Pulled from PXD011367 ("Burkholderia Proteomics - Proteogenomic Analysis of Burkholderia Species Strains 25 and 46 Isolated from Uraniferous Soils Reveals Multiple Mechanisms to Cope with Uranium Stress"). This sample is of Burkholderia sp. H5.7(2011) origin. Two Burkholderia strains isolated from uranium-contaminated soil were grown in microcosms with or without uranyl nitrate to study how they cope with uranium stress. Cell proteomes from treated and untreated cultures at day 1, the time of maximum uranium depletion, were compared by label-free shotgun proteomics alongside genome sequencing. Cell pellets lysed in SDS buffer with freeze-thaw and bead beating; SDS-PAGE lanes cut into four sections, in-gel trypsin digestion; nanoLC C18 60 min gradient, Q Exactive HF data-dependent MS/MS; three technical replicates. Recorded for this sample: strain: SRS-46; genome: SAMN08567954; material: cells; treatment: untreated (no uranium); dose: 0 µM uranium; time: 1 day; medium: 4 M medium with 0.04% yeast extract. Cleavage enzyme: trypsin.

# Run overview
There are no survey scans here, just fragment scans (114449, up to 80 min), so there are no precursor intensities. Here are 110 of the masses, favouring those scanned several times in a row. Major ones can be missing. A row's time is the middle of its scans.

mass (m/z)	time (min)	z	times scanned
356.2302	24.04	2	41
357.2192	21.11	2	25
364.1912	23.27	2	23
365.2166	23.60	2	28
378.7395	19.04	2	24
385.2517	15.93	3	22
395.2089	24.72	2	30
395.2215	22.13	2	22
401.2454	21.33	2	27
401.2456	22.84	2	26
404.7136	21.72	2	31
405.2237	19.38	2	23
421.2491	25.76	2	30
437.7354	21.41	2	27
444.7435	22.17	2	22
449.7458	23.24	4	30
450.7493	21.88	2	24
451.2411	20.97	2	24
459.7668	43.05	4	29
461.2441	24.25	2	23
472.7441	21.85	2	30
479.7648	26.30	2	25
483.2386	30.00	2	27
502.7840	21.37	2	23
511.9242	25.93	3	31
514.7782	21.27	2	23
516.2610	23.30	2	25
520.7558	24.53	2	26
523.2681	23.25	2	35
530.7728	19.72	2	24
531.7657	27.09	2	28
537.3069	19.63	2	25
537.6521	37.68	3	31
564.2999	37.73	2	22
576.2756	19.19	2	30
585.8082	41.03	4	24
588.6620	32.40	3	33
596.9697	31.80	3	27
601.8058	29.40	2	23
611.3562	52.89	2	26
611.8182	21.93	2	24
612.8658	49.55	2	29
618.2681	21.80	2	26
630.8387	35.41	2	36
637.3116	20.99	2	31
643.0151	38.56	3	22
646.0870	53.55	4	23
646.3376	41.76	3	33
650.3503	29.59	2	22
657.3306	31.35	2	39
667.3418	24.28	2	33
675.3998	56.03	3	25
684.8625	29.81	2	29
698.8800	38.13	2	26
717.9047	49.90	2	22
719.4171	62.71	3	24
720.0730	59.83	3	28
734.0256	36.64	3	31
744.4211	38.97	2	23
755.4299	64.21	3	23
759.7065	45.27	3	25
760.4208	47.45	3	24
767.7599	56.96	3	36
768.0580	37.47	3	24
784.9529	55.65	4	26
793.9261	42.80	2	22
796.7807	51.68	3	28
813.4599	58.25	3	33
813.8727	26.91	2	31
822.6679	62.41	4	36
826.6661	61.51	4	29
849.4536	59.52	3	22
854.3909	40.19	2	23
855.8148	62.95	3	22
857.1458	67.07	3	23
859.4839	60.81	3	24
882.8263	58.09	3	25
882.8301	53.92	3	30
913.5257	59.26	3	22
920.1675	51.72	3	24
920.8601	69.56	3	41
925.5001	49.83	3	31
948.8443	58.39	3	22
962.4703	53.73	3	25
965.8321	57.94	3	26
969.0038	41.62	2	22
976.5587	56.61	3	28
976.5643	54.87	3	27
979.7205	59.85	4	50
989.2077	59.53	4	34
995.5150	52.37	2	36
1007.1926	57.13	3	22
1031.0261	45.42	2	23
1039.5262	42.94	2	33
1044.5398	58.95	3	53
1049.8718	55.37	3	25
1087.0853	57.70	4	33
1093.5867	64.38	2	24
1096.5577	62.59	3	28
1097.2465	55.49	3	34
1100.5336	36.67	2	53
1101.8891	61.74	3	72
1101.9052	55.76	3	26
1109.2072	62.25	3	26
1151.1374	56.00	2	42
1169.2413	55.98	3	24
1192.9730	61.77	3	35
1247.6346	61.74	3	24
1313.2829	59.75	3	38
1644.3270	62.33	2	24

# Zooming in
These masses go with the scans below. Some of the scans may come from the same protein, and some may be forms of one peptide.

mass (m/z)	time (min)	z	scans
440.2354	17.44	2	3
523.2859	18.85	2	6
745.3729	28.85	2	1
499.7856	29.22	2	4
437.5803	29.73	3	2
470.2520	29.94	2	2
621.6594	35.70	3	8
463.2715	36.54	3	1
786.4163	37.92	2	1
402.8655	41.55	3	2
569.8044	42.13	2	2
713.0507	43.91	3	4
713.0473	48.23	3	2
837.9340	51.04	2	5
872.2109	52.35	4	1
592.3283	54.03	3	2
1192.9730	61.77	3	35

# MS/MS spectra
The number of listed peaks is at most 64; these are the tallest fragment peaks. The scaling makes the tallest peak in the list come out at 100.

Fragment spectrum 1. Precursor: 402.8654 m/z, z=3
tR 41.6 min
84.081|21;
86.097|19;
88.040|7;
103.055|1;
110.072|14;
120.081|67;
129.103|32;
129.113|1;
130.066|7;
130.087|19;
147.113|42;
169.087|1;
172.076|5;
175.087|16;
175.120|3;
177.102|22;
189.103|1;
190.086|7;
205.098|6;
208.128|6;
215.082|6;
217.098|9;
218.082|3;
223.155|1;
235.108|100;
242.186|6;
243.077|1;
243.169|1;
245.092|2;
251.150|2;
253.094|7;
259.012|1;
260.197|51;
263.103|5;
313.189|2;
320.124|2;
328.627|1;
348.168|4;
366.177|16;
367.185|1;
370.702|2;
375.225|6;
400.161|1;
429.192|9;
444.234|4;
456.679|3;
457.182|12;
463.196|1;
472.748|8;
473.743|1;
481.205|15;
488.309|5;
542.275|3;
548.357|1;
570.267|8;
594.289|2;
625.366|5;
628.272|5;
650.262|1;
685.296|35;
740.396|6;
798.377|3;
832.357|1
Ranked matches:
1. DFGFDHIDIK [high]
Peak assignments: 84.081: imm K-NH3; 86.097: imm L/I; 88.040: a1; 110.072: imm H; 120.081: imm F; 129.103: y1-H2O; 130.087: y1-NH3; 147.113: y1; 177.102: internal FG-CO; 205.098: internal FG; 223.155: internal HI-CO; 235.108: a2; 242.186: y2-H2O; 243.169: y2-NH3; 245.092: b2-H2O; 251.150: internal HI; 253.094: internal DH; 260.197: y2; 263.103: b2; 313.189: y5++; 320.124: b3; 366.177: internal DHI; 370.702: y6++; 375.225: y3; 400.161: internal FDH; 444.234: y7++; 457.182: internal GFDH; 472.748: y8++; 481.205: internal DHID; 488.309: y4; 625.366: y5; 740.396: y6; 832.357: b7

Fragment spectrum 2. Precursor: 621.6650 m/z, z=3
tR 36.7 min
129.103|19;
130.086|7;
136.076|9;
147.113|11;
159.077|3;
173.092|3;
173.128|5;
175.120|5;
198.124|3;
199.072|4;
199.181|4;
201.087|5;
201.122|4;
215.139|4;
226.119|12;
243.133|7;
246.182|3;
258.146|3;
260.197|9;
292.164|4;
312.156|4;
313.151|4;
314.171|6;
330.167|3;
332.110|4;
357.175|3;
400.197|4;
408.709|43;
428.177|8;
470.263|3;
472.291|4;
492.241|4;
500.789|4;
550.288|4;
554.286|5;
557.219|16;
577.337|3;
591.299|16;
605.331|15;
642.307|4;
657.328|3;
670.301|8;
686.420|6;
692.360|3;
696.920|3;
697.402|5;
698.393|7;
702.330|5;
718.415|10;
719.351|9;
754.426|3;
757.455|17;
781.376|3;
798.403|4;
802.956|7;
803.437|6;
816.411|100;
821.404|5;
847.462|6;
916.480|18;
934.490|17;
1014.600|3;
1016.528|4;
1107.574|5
Ranked matches:
1. YKAEIIESIPQSDEIK [high]
Peak assignments: 129.103: y1-H2O; 130.086: y1-NH3; 136.076: imm Y; 147.113: y1; 173.092: internal AE-CO; 173.128: internal SI-CO; 198.124: internal PQ-CO; 201.087: internal AE; 201.122: internal SI; 215.139: internal EI-CO; 226.119: internal PQ; 243.133: internal EI; 260.197: y2; 292.164: b2; 312.156: internal IES-H2O; 313.151: internal PQS; 314.171: internal AEI; 330.167: internal IES; 332.110: internal SDE; 400.197: y7-NH3++; 408.709: y7++; 428.177: internal PQSD; 492.241: b4; 557.219: internal PQSDE; 577.337: a5; 591.299: y5; 605.331: b5; 670.301: internal PQSDEI; 702.330: y6-NH3; 718.415: b6; 719.351: y6; 798.403: y7-H2O; 816.411: y7; 847.462: b7; 916.480: b8-H2O; 934.490: b8; 1016.528: y9

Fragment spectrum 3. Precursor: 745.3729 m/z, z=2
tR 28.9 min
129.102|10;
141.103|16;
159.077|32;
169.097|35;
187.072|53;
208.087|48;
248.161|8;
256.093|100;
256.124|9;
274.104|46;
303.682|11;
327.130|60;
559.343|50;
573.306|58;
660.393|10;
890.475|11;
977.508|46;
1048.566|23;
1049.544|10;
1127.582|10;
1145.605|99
Ranked matches:
1. DASAPASTETPTLTK [high]
Peak assignments: 129.102: y1-H2O; 141.103: internal AP-CO; 159.077: a2; 169.097: internal AP; 187.072: b2; 248.161: y2; 256.093: b3-H2O; 274.104: b3; 327.130: b4-H2O; 559.343: y5; 573.306: y11++; 660.393: y6; 890.475: y8; 977.508: y9; 1048.566: y10; 1127.582: y11-H2O; 1145.605: y11

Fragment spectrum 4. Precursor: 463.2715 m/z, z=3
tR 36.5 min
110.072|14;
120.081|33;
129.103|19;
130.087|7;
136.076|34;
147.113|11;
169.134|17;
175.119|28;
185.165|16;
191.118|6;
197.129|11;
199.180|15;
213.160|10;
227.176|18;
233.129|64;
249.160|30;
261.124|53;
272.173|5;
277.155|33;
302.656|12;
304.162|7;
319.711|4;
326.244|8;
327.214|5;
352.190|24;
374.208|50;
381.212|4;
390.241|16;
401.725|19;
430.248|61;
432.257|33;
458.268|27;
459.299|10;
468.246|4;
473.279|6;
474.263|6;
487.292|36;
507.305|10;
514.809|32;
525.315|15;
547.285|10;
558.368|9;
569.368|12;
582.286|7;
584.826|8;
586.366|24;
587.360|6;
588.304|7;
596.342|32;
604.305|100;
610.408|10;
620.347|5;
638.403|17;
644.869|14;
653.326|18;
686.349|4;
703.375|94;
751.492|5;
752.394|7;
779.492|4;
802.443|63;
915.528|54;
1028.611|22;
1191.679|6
Ranked matches:
1. VPYLLVVGDKER [high]
Peak assignments: 136.076: imm Y; 169.134: a2; 175.119: y1; 185.165: internal LV-CO; 197.129: b2; 199.180: internal LL-CO; 213.160: internal LV; 227.176: internal LL; 233.129: internal PY-CO; 249.160: internal YL-CO; 261.124: internal PY; 277.155: internal YL; 302.656: y5++; 304.162: y2; 326.244: internal LLV; 352.190: y6++; 374.208: internal PYL; 390.241: internal YLL; 401.725: y7++; 430.248: y11+++; 432.257: y3; 458.268: y8++; 473.279: b4; 487.292: internal PYLL; 514.809: y9++; 547.285: y4; 558.368: a5; 586.366: b5; 596.342: y10++; 604.305: y5; 644.869: y11++; 686.349: y6-NH3; 703.375: y6; 802.443: y7; 915.528: y8; 1028.611: y9; 1191.679: y10

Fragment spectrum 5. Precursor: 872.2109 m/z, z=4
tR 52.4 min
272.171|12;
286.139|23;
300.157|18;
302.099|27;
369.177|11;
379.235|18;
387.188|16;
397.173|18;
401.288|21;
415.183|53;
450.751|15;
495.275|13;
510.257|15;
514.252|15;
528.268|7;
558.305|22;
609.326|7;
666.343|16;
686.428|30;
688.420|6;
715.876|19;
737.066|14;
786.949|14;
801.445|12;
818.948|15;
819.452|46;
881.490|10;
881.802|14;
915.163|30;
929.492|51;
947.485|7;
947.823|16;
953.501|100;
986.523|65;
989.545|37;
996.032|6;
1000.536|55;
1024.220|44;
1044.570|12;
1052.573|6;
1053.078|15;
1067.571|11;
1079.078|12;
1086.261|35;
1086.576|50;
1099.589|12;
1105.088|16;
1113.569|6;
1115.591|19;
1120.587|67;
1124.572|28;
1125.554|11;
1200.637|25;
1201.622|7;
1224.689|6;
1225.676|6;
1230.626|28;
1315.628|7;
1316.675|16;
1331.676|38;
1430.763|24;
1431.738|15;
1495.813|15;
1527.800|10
Ranked matches:
1. LDGELVDTSAVIDRDASLAIVTDKDADGLDIIR via the M+1 peak [fairly high]
Peak assignments: 286.139: b3; 300.157: internal GEL; 302.099: internal DGE; 387.188: a4; 397.173: b4-H2O; 401.288: y3; 415.183: b4; 510.257: b5-H2O; 528.268: b5; 558.305: y10++; 609.326: b6-H2O; 666.343: y12++; 686.428: y6; 715.876: y13++; 801.445: y7; 915.163: y26+++; 953.501: y27+++; 986.523: y28+++; 1024.220: y29+++; 1079.078: y20++; 1115.591: y10; 1124.572: y32+++; 1230.626: y11; 1331.676: y12; 1430.763: y13

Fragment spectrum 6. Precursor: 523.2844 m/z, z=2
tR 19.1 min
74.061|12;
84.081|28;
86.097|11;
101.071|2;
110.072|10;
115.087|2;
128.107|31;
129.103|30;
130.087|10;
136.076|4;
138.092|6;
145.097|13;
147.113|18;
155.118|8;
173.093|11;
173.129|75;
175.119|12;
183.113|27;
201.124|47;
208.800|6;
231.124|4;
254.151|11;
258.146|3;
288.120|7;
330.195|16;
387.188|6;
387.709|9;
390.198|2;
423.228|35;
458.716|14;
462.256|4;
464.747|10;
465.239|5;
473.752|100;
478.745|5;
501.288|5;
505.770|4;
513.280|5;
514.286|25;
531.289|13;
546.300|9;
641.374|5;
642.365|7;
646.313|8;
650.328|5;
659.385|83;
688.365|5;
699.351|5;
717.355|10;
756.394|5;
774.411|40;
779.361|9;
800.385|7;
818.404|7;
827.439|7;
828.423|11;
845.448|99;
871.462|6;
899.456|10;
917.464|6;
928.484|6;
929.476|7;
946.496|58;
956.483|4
Ranked matches:
1. VTADLRNEK [high]
Peak assignments: 74.061: imm T; 84.081: imm K-NH3; 86.097: imm L/I; 129.103: y1-H2O; 130.087: y1-NH3; 145.097: internal TA-CO; 147.113: y1; 173.093: internal TA; 173.129: a2; 183.113: b2-H2O; 201.124: b2; 254.151: b3-H2O; 258.146: y2-H2O; 288.120: internal TAD; 330.195: y5++; 387.188: b4; 387.709: y6++; 390.198: y3; 423.228: y7++; 464.747: y8-H2O++; 465.239: y8-NH3++; 473.752: y8++; 513.280: internal LRNE; 514.286: precursor-H2O++; 546.300: y4; 641.374: y5-H2O; 659.385: y5; 756.394: y6-H2O; 774.411: y6; 827.439: y7-H2O; 828.423: y7-NH3; 845.448: y7; 871.462: a8; 899.456: b8; 928.484: y8-H2O; 929.476: y8-NH3; 946.496: y8

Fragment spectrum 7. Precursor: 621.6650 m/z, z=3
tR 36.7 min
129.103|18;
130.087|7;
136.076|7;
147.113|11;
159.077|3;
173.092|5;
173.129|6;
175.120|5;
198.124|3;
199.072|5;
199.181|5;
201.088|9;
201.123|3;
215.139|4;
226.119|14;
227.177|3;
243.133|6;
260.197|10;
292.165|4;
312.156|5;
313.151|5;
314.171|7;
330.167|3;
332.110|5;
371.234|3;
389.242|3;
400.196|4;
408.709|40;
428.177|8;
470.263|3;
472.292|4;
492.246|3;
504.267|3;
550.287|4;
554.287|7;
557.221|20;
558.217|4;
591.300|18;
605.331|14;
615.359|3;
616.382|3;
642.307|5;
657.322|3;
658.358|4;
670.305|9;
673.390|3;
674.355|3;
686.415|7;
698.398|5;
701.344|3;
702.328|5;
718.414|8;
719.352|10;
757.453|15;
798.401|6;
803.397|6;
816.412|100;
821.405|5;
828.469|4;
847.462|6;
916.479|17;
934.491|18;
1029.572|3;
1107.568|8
Same precursor as scan 2 and at about the same time. Recurring here: scan 2's b7, b8, y1, y2, y5, y6, y7 and y7++.
Ranked matches:
1. YKAEIIESIPQSDEIK [high]
Peak assignments: 129.103: y1-H2O; 130.087: y1-NH3; 136.076: imm Y; 147.113: y1; 173.092: internal AE-CO; 173.129: internal SI-CO; 198.124: internal PQ-CO; 199.181: internal II-CO; 201.088: internal AE; 201.123: internal SI; 215.139: internal EI-CO; 226.119: internal PQ; 227.177: internal II; 243.133: internal EI; 260.197: y2; 292.165: b2; 312.156: internal IES-H2O; 313.151: internal PQS; 314.171: internal AEI; 330.167: internal IES; 332.110: internal SDE; 389.242: y3; 400.196: y7-NH3++; 408.709: y7++; 428.177: internal PQSD; 492.246: b4; 504.267: y4; 557.221: internal PQSDE; 591.300: y5; 605.331: b5; 670.305: internal PQSDEI; 701.344: y6-H2O; 702.328: y6-NH3; 718.414: b6; 719.352: y6; 798.401: y7-H2O; 816.412: y7; 847.462: b7; 916.479: b8-H2O; 934.491: b8; 1029.572: b9-H2O

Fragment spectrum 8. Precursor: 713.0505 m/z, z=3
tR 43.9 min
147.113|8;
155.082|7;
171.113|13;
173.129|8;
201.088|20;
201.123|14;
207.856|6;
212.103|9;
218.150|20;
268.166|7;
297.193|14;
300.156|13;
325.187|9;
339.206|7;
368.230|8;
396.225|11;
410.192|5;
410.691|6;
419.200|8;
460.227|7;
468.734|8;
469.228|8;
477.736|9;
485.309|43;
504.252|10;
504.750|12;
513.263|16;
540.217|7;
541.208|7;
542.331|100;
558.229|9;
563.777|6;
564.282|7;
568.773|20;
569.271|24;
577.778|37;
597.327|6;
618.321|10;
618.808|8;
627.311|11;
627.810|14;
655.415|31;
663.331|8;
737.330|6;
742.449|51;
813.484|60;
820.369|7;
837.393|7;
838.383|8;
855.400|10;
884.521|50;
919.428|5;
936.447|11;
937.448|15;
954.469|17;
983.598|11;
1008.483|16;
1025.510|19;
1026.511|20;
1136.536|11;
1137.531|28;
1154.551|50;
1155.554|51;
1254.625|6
Ranked matches:
1. QYEHPVTVAEVAASIGPGLAK [high]
Peak assignments: 147.113: y1; 155.082: internal GP; 171.113: internal VA; 201.088: internal AE; 201.123: y2-NH3; 212.103: internal GPG; 218.150: y2; 268.166: internal IGP; 300.156: internal VAE; 325.187: internal IGPG; 339.206: internal PGLA; 419.200: b7-H2O++; 468.734: b8-H2O++; 469.228: b8-NH3++; 477.736: b8++; 485.309: y5; 504.252: b9-H2O++; 504.750: b9-H2O++ isotope; 513.263: b9++; 540.217: b4-H2O; 541.208: b4-NH3; 542.331: y6; 558.229: b4; 568.773: b10-H2O++; 569.271: b10-NH3++; 577.778: b10++; 597.327: internal PVTVAE; 627.311: b11++; 627.810: b11++ isotope; 655.415: y7; 737.330: b6-NH3; 742.449: y8; 813.484: y9; 837.393: b7-H2O; 855.400: b7; 884.521: y10; 937.448: b8-NH3; 954.469: b8; 983.598: y11; 1008.483: b9-NH3; 1025.510: b9; 1026.511: b9 isotope; 1136.536: b10-H2O; 1137.531: b10-NH3; 1154.551: b10; 1155.554: b10 isotope

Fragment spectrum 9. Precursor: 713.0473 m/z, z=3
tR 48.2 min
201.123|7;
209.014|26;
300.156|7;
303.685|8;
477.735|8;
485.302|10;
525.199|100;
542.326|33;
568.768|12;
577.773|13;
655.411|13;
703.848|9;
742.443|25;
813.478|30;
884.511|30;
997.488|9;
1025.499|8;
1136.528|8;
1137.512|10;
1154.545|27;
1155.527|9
The same precursor as scan 8, but 4 min later. Shared peaks include scan 8's b10, b10++, y5, y6, y7, y8, y9 and y10.
Ranked matches:
1. QYEHPVTVAEVAASIGPGLAK [fairly high]
Peak assignments: 201.123: y2-NH3; 477.735: b8++; 485.302: y5; 542.326: y6; 568.768: b10-H2O++; 577.773: b10++; 655.411: y7; 742.443: y8; 813.478: y9; 884.511: y10; 1025.499: b9; 1136.528: b10-H2O; 1137.512: b10-NH3; 1154.545: b10

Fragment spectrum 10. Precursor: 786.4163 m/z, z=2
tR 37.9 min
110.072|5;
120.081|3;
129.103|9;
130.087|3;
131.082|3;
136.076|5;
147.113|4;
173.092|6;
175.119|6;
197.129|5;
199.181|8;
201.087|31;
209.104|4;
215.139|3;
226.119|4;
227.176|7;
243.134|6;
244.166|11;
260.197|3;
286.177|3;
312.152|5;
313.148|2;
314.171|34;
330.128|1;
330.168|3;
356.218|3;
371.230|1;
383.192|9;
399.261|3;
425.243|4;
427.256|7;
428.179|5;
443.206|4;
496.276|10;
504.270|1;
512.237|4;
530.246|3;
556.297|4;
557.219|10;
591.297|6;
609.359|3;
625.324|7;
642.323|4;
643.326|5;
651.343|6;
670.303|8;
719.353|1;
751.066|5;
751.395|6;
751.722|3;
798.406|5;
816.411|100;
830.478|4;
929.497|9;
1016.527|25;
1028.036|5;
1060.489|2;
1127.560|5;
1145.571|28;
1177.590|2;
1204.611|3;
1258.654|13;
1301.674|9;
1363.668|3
Relative to scan 2, the neutral mass is about 291.16 Da lighter. Shared peaks include that scan's y1, y2, y5, y6, y7 and y9. Moved by the same mass: that scan's b4 to 201.087 (b2 here), b5 to 314.171 (b3 here), b6 to 427.256 (b4 here), b7 to 556.297 (b5 here), b8 to 643.326 (b6 here).
Ranked matches:
1. AEIIESIPQSDEIK [high]
Peak assignments: 129.103: y1-H2O; 130.087: y1-NH3; 147.113: y1; 173.092: a2; 199.181: internal II-CO; 201.087: b2; 215.139: internal EI-CO; 226.119: internal PQ; 227.176: internal II; 243.134: internal EI; 260.197: y2; 286.177: a3; 313.148: internal PQS; 314.171: b3; 330.168: internal IES; 356.218: internal EII; 371.230: y3-H2O; 399.261: a4; 427.256: b4; 428.179: internal PQSD; 504.270: y4; 556.297: b5; 557.219: internal PQSDE; 591.297: y5; 625.324: b6-H2O; 643.326: b6; 670.303: internal PQSDEI; 719.353: y6; 798.406: y7-H2O; 816.411: y7; 929.497: y8; 1016.527: y9; 1127.560: y10-H2O; 1145.571: y10; 1258.654: y11

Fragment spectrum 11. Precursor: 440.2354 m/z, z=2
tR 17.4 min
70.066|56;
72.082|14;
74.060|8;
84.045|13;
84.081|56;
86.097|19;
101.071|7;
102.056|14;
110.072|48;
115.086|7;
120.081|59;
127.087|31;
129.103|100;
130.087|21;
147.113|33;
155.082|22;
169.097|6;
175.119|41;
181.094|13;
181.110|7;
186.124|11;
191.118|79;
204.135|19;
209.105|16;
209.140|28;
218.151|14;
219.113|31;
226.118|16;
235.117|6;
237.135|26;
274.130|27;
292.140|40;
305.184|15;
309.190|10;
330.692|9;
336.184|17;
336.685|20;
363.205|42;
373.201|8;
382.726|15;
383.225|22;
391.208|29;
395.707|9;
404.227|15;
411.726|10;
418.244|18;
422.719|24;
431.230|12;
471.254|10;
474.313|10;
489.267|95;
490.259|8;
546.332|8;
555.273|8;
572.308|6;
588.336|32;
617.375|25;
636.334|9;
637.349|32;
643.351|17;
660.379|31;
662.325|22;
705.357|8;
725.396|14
Ranked matches:
1. GPHVPSTGK [high]
Peak assignments: 70.066: imm P; 72.082: imm V; 74.060: imm T; 84.081: imm K-NH3; 110.072: imm H; 127.087: a2; 129.103: y1-H2O; 130.087: y1-NH3; 147.113: y1; 155.082: b2; 186.124: y2-H2O; 204.135: y2; 274.130: b3-H2O; 292.140: b3; 305.184: y3; 363.205: y7++; 373.201: b4-H2O; 391.208: b4; 411.726: y8++; 431.230: precursor-H2O++; 471.254: y5-H2O; 489.267: y5; 588.336: y6; 725.396: y7

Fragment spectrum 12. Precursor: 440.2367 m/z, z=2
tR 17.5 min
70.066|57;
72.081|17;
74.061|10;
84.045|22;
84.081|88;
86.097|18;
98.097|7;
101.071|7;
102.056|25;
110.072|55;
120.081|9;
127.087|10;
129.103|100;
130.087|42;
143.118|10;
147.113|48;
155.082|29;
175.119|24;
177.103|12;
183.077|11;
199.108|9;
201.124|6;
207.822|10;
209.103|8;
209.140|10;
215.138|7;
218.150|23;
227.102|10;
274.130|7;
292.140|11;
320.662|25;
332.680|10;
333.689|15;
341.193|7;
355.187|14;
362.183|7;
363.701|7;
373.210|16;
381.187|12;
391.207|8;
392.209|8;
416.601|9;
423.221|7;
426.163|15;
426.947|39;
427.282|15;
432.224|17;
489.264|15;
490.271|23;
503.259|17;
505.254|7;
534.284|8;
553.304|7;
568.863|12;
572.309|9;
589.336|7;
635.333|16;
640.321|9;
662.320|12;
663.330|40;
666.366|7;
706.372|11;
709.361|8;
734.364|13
The same precursor as scan 11 and at about the same time. Recurring here: scan 11's b2, b3, b4, y1 and y5.
Ranked matches:
1. GPHVPSTGK [fairly high]
Peak assignments: 70.066: imm P; 72.081: imm V; 74.061: imm T; 84.081: imm K-NH3; 110.072: imm H; 127.087: a2; 129.103: y1-H2O; 130.087: y1-NH3; 147.113: y1; 155.082: b2; 274.130: b3-H2O; 292.140: b3; 391.207: b4; 392.209: y4; 489.264: y5

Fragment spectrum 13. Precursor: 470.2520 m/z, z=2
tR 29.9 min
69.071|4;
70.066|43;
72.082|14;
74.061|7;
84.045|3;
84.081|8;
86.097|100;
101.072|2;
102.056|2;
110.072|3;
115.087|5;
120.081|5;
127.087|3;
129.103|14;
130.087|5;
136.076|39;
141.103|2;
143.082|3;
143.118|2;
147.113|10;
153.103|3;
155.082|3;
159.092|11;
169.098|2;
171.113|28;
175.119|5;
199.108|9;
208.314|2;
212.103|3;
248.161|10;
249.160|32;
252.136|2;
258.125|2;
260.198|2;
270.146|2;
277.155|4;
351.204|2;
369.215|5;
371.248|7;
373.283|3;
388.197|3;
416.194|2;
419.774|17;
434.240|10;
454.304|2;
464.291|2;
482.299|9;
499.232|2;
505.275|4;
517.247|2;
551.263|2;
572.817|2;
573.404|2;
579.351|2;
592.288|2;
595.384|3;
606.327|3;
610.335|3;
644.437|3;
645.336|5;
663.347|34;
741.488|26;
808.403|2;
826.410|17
Ranked matches:
1. IYGTAWTK [high]
Peak assignments: 74.061: imm T; 84.081: imm K-NH3; 86.097: imm L/I; 129.103: y1-H2O; 130.087: y1-NH3; 136.076: imm Y; 147.113: y1; 159.092: imm W; 248.161: y2; 249.160: a2; 258.125: internal AW; 277.155: b2; 416.194: internal GTAW; 434.240: y3; 505.275: y4; 606.327: y5; 645.336: y6-H2O; 663.347: y6; 808.403: y7-H2O; 826.410: y7

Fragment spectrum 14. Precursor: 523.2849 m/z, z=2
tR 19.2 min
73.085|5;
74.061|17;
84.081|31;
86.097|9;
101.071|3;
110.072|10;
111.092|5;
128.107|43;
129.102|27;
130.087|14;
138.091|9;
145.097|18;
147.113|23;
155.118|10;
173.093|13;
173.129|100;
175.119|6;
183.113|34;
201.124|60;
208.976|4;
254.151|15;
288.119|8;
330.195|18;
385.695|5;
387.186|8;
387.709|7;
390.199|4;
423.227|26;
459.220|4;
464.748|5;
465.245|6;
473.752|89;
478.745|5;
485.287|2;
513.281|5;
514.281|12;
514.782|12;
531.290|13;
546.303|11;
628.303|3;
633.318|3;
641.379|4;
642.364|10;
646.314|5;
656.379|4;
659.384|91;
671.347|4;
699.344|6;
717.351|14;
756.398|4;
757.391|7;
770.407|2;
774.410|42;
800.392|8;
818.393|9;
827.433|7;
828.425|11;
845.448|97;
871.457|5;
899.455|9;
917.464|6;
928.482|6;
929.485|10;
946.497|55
Same precursor as scan 6 and at about the same time. Recurring here: that scan's y5, y5++, y6, y6++, y7, y7++, y8 and y8++.
Ranked matches:
1. VTADLRNEK [high]
Peak assignments: 74.061: imm T; 84.081: imm K-NH3; 86.097: imm L/I; 129.102: y1-H2O; 130.087: y1-NH3; 145.097: internal TA-CO; 147.113: y1; 173.093: internal TA; 173.129: a2; 183.113: b2-H2O; 201.124: b2; 254.151: b3-H2O; 288.119: internal TAD; 330.195: y5++; 387.186: b4; 387.709: y6++; 390.199: y3; 423.227: y7++; 464.748: y8-H2O++; 465.245: y8-H2O++ isotope; 473.752: y8++; 513.281: internal LRNE; 514.281: precursor-H2O++; 514.782: precursor-H2O++ isotope; 546.303: y4; 641.379: y5-H2O; 656.379: b6; 659.384: y5; 756.398: y6-H2O; 757.391: y6-NH3; 774.410: y6; 827.433: y7-H2O; 828.425: y7-NH3; 845.448: y7; 899.455: b8; 928.482: y8-H2O; 946.497: y8

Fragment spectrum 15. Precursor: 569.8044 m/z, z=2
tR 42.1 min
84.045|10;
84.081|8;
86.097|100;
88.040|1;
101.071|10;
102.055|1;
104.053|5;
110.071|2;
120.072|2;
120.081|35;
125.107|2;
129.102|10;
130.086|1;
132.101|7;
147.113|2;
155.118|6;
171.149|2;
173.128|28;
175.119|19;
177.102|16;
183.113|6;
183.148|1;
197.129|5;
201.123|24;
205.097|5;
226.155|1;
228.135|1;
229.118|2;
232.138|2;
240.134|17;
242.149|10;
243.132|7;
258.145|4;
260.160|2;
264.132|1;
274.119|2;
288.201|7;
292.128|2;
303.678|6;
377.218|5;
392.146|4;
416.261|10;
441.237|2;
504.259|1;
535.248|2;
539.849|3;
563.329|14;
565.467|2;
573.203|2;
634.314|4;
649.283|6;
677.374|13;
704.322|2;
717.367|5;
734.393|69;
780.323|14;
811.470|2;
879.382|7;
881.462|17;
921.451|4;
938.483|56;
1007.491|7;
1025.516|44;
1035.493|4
Ranked matches:
1. LSGFGNFQLR [high]
Peak assignments: 84.045: imm Q-NH3; 86.097: imm L/I; 101.071: imm Q; 120.081: imm F; 173.128: a2; 175.119: y1; 177.102: internal GF-CO; 183.113: b2-H2O; 201.123: b2; 205.097: internal GF; 240.134: b3-H2O; 242.149: internal QL; 258.145: b3; 274.119: internal SGF-H2O; 288.201: y2; 292.128: internal SGF; 416.261: y3; 441.237: y7++; 504.259: y9-H2O++; 563.329: y4; 677.374: y5; 717.367: y6-NH3; 734.393: y6; 881.462: y7; 921.451: y8-NH3; 938.483: y8; 1025.516: y9

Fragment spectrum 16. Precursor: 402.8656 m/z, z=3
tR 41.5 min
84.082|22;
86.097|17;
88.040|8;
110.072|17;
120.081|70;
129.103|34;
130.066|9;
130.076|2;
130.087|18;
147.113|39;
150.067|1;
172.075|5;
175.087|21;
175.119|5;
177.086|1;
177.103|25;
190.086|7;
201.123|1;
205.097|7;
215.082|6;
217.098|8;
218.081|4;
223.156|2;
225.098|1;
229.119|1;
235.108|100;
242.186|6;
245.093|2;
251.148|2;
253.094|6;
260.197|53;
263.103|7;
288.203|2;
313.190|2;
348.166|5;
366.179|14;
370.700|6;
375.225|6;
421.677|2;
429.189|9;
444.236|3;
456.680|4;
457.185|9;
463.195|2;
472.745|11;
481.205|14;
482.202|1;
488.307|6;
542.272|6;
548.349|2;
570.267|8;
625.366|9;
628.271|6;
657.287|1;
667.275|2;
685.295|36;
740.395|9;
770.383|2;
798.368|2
The same precursor as scan 1 and at about the same time. Shared peaks include that scan's y3, y4, y5, y5++, y6, y6++, y7++ and y8++.
Ranked matches:
1. DFGFDHIDIK [high]
Peak assignments: 84.082: imm K-NH3; 86.097: imm L/I; 88.040: a1; 110.072: imm H; 120.081: imm F; 129.103: y1-H2O; 130.087: y1-NH3; 147.113: y1; 177.103: internal FG-CO; 201.123: internal ID-CO; 205.097: internal FG; 225.098: internal DH-CO; 229.119: internal ID; 235.108: a2; 242.186: y2-H2O; 245.093: b2-H2O; 253.094: internal DH; 260.197: y2; 263.103: b2; 313.190: y5++; 366.179: internal DHI; 370.700: y6++; 375.225: y3; 444.236: y7++; 457.185: internal GFDH; 472.745: y8++; 481.205: internal DHID; 488.307: y4; 625.366: y5; 740.395: y6

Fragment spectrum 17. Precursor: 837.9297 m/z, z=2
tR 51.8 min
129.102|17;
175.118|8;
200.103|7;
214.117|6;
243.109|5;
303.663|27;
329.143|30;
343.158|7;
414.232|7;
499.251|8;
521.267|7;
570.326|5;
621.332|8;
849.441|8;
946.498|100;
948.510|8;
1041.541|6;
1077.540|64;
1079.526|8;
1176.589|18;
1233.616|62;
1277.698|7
Ranked matches:
1. GGVDLGVMPVEAFVER [high]
Peak assignments: 175.118: y1; 214.117: b3; 329.143: b4; 499.251: b6; 621.332: y5; 849.441: y7; 946.498: y8; 1077.540: y9; 1176.589: y10; 1233.616: y11

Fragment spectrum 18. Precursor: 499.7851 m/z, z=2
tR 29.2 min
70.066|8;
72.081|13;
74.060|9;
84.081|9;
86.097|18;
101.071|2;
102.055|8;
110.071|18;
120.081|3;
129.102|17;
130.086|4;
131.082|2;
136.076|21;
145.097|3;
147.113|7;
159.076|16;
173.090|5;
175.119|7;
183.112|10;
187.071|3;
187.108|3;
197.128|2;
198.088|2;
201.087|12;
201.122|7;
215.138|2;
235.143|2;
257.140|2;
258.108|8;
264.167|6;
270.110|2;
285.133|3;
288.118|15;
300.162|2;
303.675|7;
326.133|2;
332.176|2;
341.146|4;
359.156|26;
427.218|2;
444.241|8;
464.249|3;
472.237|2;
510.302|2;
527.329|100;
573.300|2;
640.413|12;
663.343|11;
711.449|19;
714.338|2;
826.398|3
Ranked matches:
1. TGEAIPIAAR [high]
Peak assignments: 70.066: imm P; 74.060: a1; 86.097: imm L/I; 102.055: imm E; 131.082: a2; 159.076: b2; 173.090: internal EA-CO; 175.119: y1; 187.071: internal GE; 201.087: internal EA; 258.108: internal GEA; 264.167: y5++; 270.110: b3-H2O; 288.118: b3; 341.146: b4-H2O; 359.156: b4; 444.241: a5; 472.237: b5; 510.302: y5-NH3; 527.329: y5; 640.413: y6; 711.449: y7

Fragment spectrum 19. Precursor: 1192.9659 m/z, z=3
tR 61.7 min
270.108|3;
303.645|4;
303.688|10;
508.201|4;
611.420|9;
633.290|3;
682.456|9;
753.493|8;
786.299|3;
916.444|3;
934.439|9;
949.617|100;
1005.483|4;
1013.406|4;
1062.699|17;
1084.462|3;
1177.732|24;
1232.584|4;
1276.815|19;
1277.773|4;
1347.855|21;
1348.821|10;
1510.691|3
Ranked matches: no reliable match

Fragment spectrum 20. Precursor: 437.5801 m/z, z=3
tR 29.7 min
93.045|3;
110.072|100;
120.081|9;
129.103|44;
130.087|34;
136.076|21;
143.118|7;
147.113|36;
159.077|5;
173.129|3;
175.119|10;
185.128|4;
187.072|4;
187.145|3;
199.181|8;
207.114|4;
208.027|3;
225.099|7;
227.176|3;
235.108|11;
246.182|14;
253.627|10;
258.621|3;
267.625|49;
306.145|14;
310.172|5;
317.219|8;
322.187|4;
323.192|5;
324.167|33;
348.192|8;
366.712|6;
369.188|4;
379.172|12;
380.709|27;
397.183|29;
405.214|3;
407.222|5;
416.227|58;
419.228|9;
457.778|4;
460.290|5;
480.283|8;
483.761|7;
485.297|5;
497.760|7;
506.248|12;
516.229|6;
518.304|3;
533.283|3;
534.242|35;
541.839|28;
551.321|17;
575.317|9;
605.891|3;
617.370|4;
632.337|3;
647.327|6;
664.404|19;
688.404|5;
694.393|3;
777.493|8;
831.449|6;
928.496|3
Ranked matches:
1. HSTAHLLAYAVK [high]
Peak assignments: 110.072: imm H; 129.103: y1-H2O; 130.087: y1-NH3; 136.076: imm Y; 147.113: y1; 185.128: internal LA; 199.181: internal LL-CO; 207.114: internal AY-CO; 225.099: b2; 227.176: internal LL; 235.108: internal AY; 246.182: y2; 258.621: b5-H2O++; 267.625: b5++; 306.145: internal AYA; 317.219: y3; 322.187: internal AHL; 324.167: b6++; 348.192: internal LAY; 369.188: a4; 379.172: b4-H2O; 380.709: b7++; 397.183: b4; 405.214: internal AYAV; 407.222: b8-H2O++; 416.227: b8++; 419.228: internal LAYA; 457.778: y8++; 480.283: y4; 497.760: b9++; 506.248: a5; 516.229: b5-H2O; 533.283: b10++; 534.242: b5; 551.321: y5; 647.327: b6; 664.404: y6; 777.493: y7; 831.449: b8

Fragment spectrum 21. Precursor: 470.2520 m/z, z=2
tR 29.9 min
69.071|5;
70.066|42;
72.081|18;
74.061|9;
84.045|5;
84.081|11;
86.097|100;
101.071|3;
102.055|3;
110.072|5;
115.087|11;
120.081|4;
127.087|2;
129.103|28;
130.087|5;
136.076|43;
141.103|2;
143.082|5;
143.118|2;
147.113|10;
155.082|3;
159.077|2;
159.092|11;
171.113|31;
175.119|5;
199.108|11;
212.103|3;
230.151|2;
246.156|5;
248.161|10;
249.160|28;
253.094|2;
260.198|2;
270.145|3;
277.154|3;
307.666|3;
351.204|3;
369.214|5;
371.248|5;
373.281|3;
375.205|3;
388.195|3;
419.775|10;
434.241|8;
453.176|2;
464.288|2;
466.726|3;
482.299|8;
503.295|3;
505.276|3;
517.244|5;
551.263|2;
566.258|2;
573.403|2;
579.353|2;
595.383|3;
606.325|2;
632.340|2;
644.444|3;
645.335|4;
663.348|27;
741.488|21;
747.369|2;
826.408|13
The same precursor as scan 13 and at about the same time. The peaks in common include scan 13's b2, y1, y2, y3, y4, y5, y6 and y7.
Ranked matches:
1. IYGTAWTK [high]
Peak assignments: 74.061: imm T; 84.081: imm K-NH3; 86.097: imm L/I; 129.103: y1-H2O; 130.087: y1-NH3; 136.076: imm Y; 147.113: y1; 159.077: internal GT; 159.092: imm W; 230.151: y2-H2O; 248.161: y2; 249.160: a2; 277.154: b2; 434.241: y3; 505.276: y4; 606.325: y5; 645.335: y6-H2O; 663.348: y6; 826.408: y7

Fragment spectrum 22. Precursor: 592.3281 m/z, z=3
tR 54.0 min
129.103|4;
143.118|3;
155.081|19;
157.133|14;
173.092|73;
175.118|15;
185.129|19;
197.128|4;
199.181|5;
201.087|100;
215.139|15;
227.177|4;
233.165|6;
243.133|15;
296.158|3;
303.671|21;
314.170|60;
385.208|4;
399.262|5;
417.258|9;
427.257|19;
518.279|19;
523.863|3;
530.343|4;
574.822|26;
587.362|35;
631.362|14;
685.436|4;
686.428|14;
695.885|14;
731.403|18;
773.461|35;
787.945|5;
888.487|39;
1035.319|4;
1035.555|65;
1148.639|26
Ranked matches:
1. AELAELLFDSVGLNKR [high]
Peak assignments: 157.133: internal LA-CO; 173.092: a2; 175.118: y1; 185.129: internal LA; 199.181: internal LL-CO; 201.087: b2; 215.139: internal EL-CO; 227.177: internal LL; 243.133: internal EL; 296.158: b3-H2O; 314.170: b3; 385.208: b4; 417.258: y3; 427.257: internal LAEL; 518.279: y9++; 530.343: y4; 574.822: y10++; 587.362: y5; 631.362: y11++; 686.428: y6; 695.885: y12++; 731.403: y13++; 773.461: y7; 787.945: y14++; 888.487: y8; 1035.555: y9; 1148.639: y10

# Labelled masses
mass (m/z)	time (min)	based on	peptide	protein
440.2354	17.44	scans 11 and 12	GPHVPSTGK	thrS
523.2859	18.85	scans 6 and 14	VTADLRNEK	a variant or close relative of thrS
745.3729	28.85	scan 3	DASAPASTETPTLTK	ihfA
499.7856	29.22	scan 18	TGEAIPIAAR	ihfA
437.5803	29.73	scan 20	HSTAHLLAYAVK	thrS
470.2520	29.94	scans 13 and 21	IYGTAWTK	thrS
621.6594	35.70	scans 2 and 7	YKAEIIESIPQSDEIK	thrS
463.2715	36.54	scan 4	VPYLLVVGDKER	thrS
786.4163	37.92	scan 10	AEIIESIPQSDEIK	thrS
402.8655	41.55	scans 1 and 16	DFGFDHIDIK	thrS
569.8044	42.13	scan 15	LSGFGNFQLR	ihfA
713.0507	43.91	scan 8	QYEHPVTVAEVAASIGPGLAK	thrS
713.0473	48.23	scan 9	QYEHPVTVAEVAASIGPGLAK	thrS
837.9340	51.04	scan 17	GGVDLGVMPVEAFVER	thrS
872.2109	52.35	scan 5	LDGELVDTSAVIDRDASLAIVTDKDADGLDIIR via the M+1 peak	thrS
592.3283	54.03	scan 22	AELAELLFDSVGLNKR	ihfA
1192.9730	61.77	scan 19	unlabelled	-

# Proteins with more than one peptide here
- Scans 1, 2, 4, 5, 6, 7, 8, 9, 10, 11, 12, 13, 14, 16, 17, 20 and 21: 11 peptides of Threonine--tRNA ligase (thrS, A0AAU8UQU2, Burkholderia ubonensis) or of its close relatives.
- Scans 3, 15, 18 and 22: 4 peptides of Integration host factor subunit alpha (ihfA, A0A0J5X9D7, Burkholderia cepacia). These scans cover residues 23-53, 78-87 and 99-108 of its 128 residues.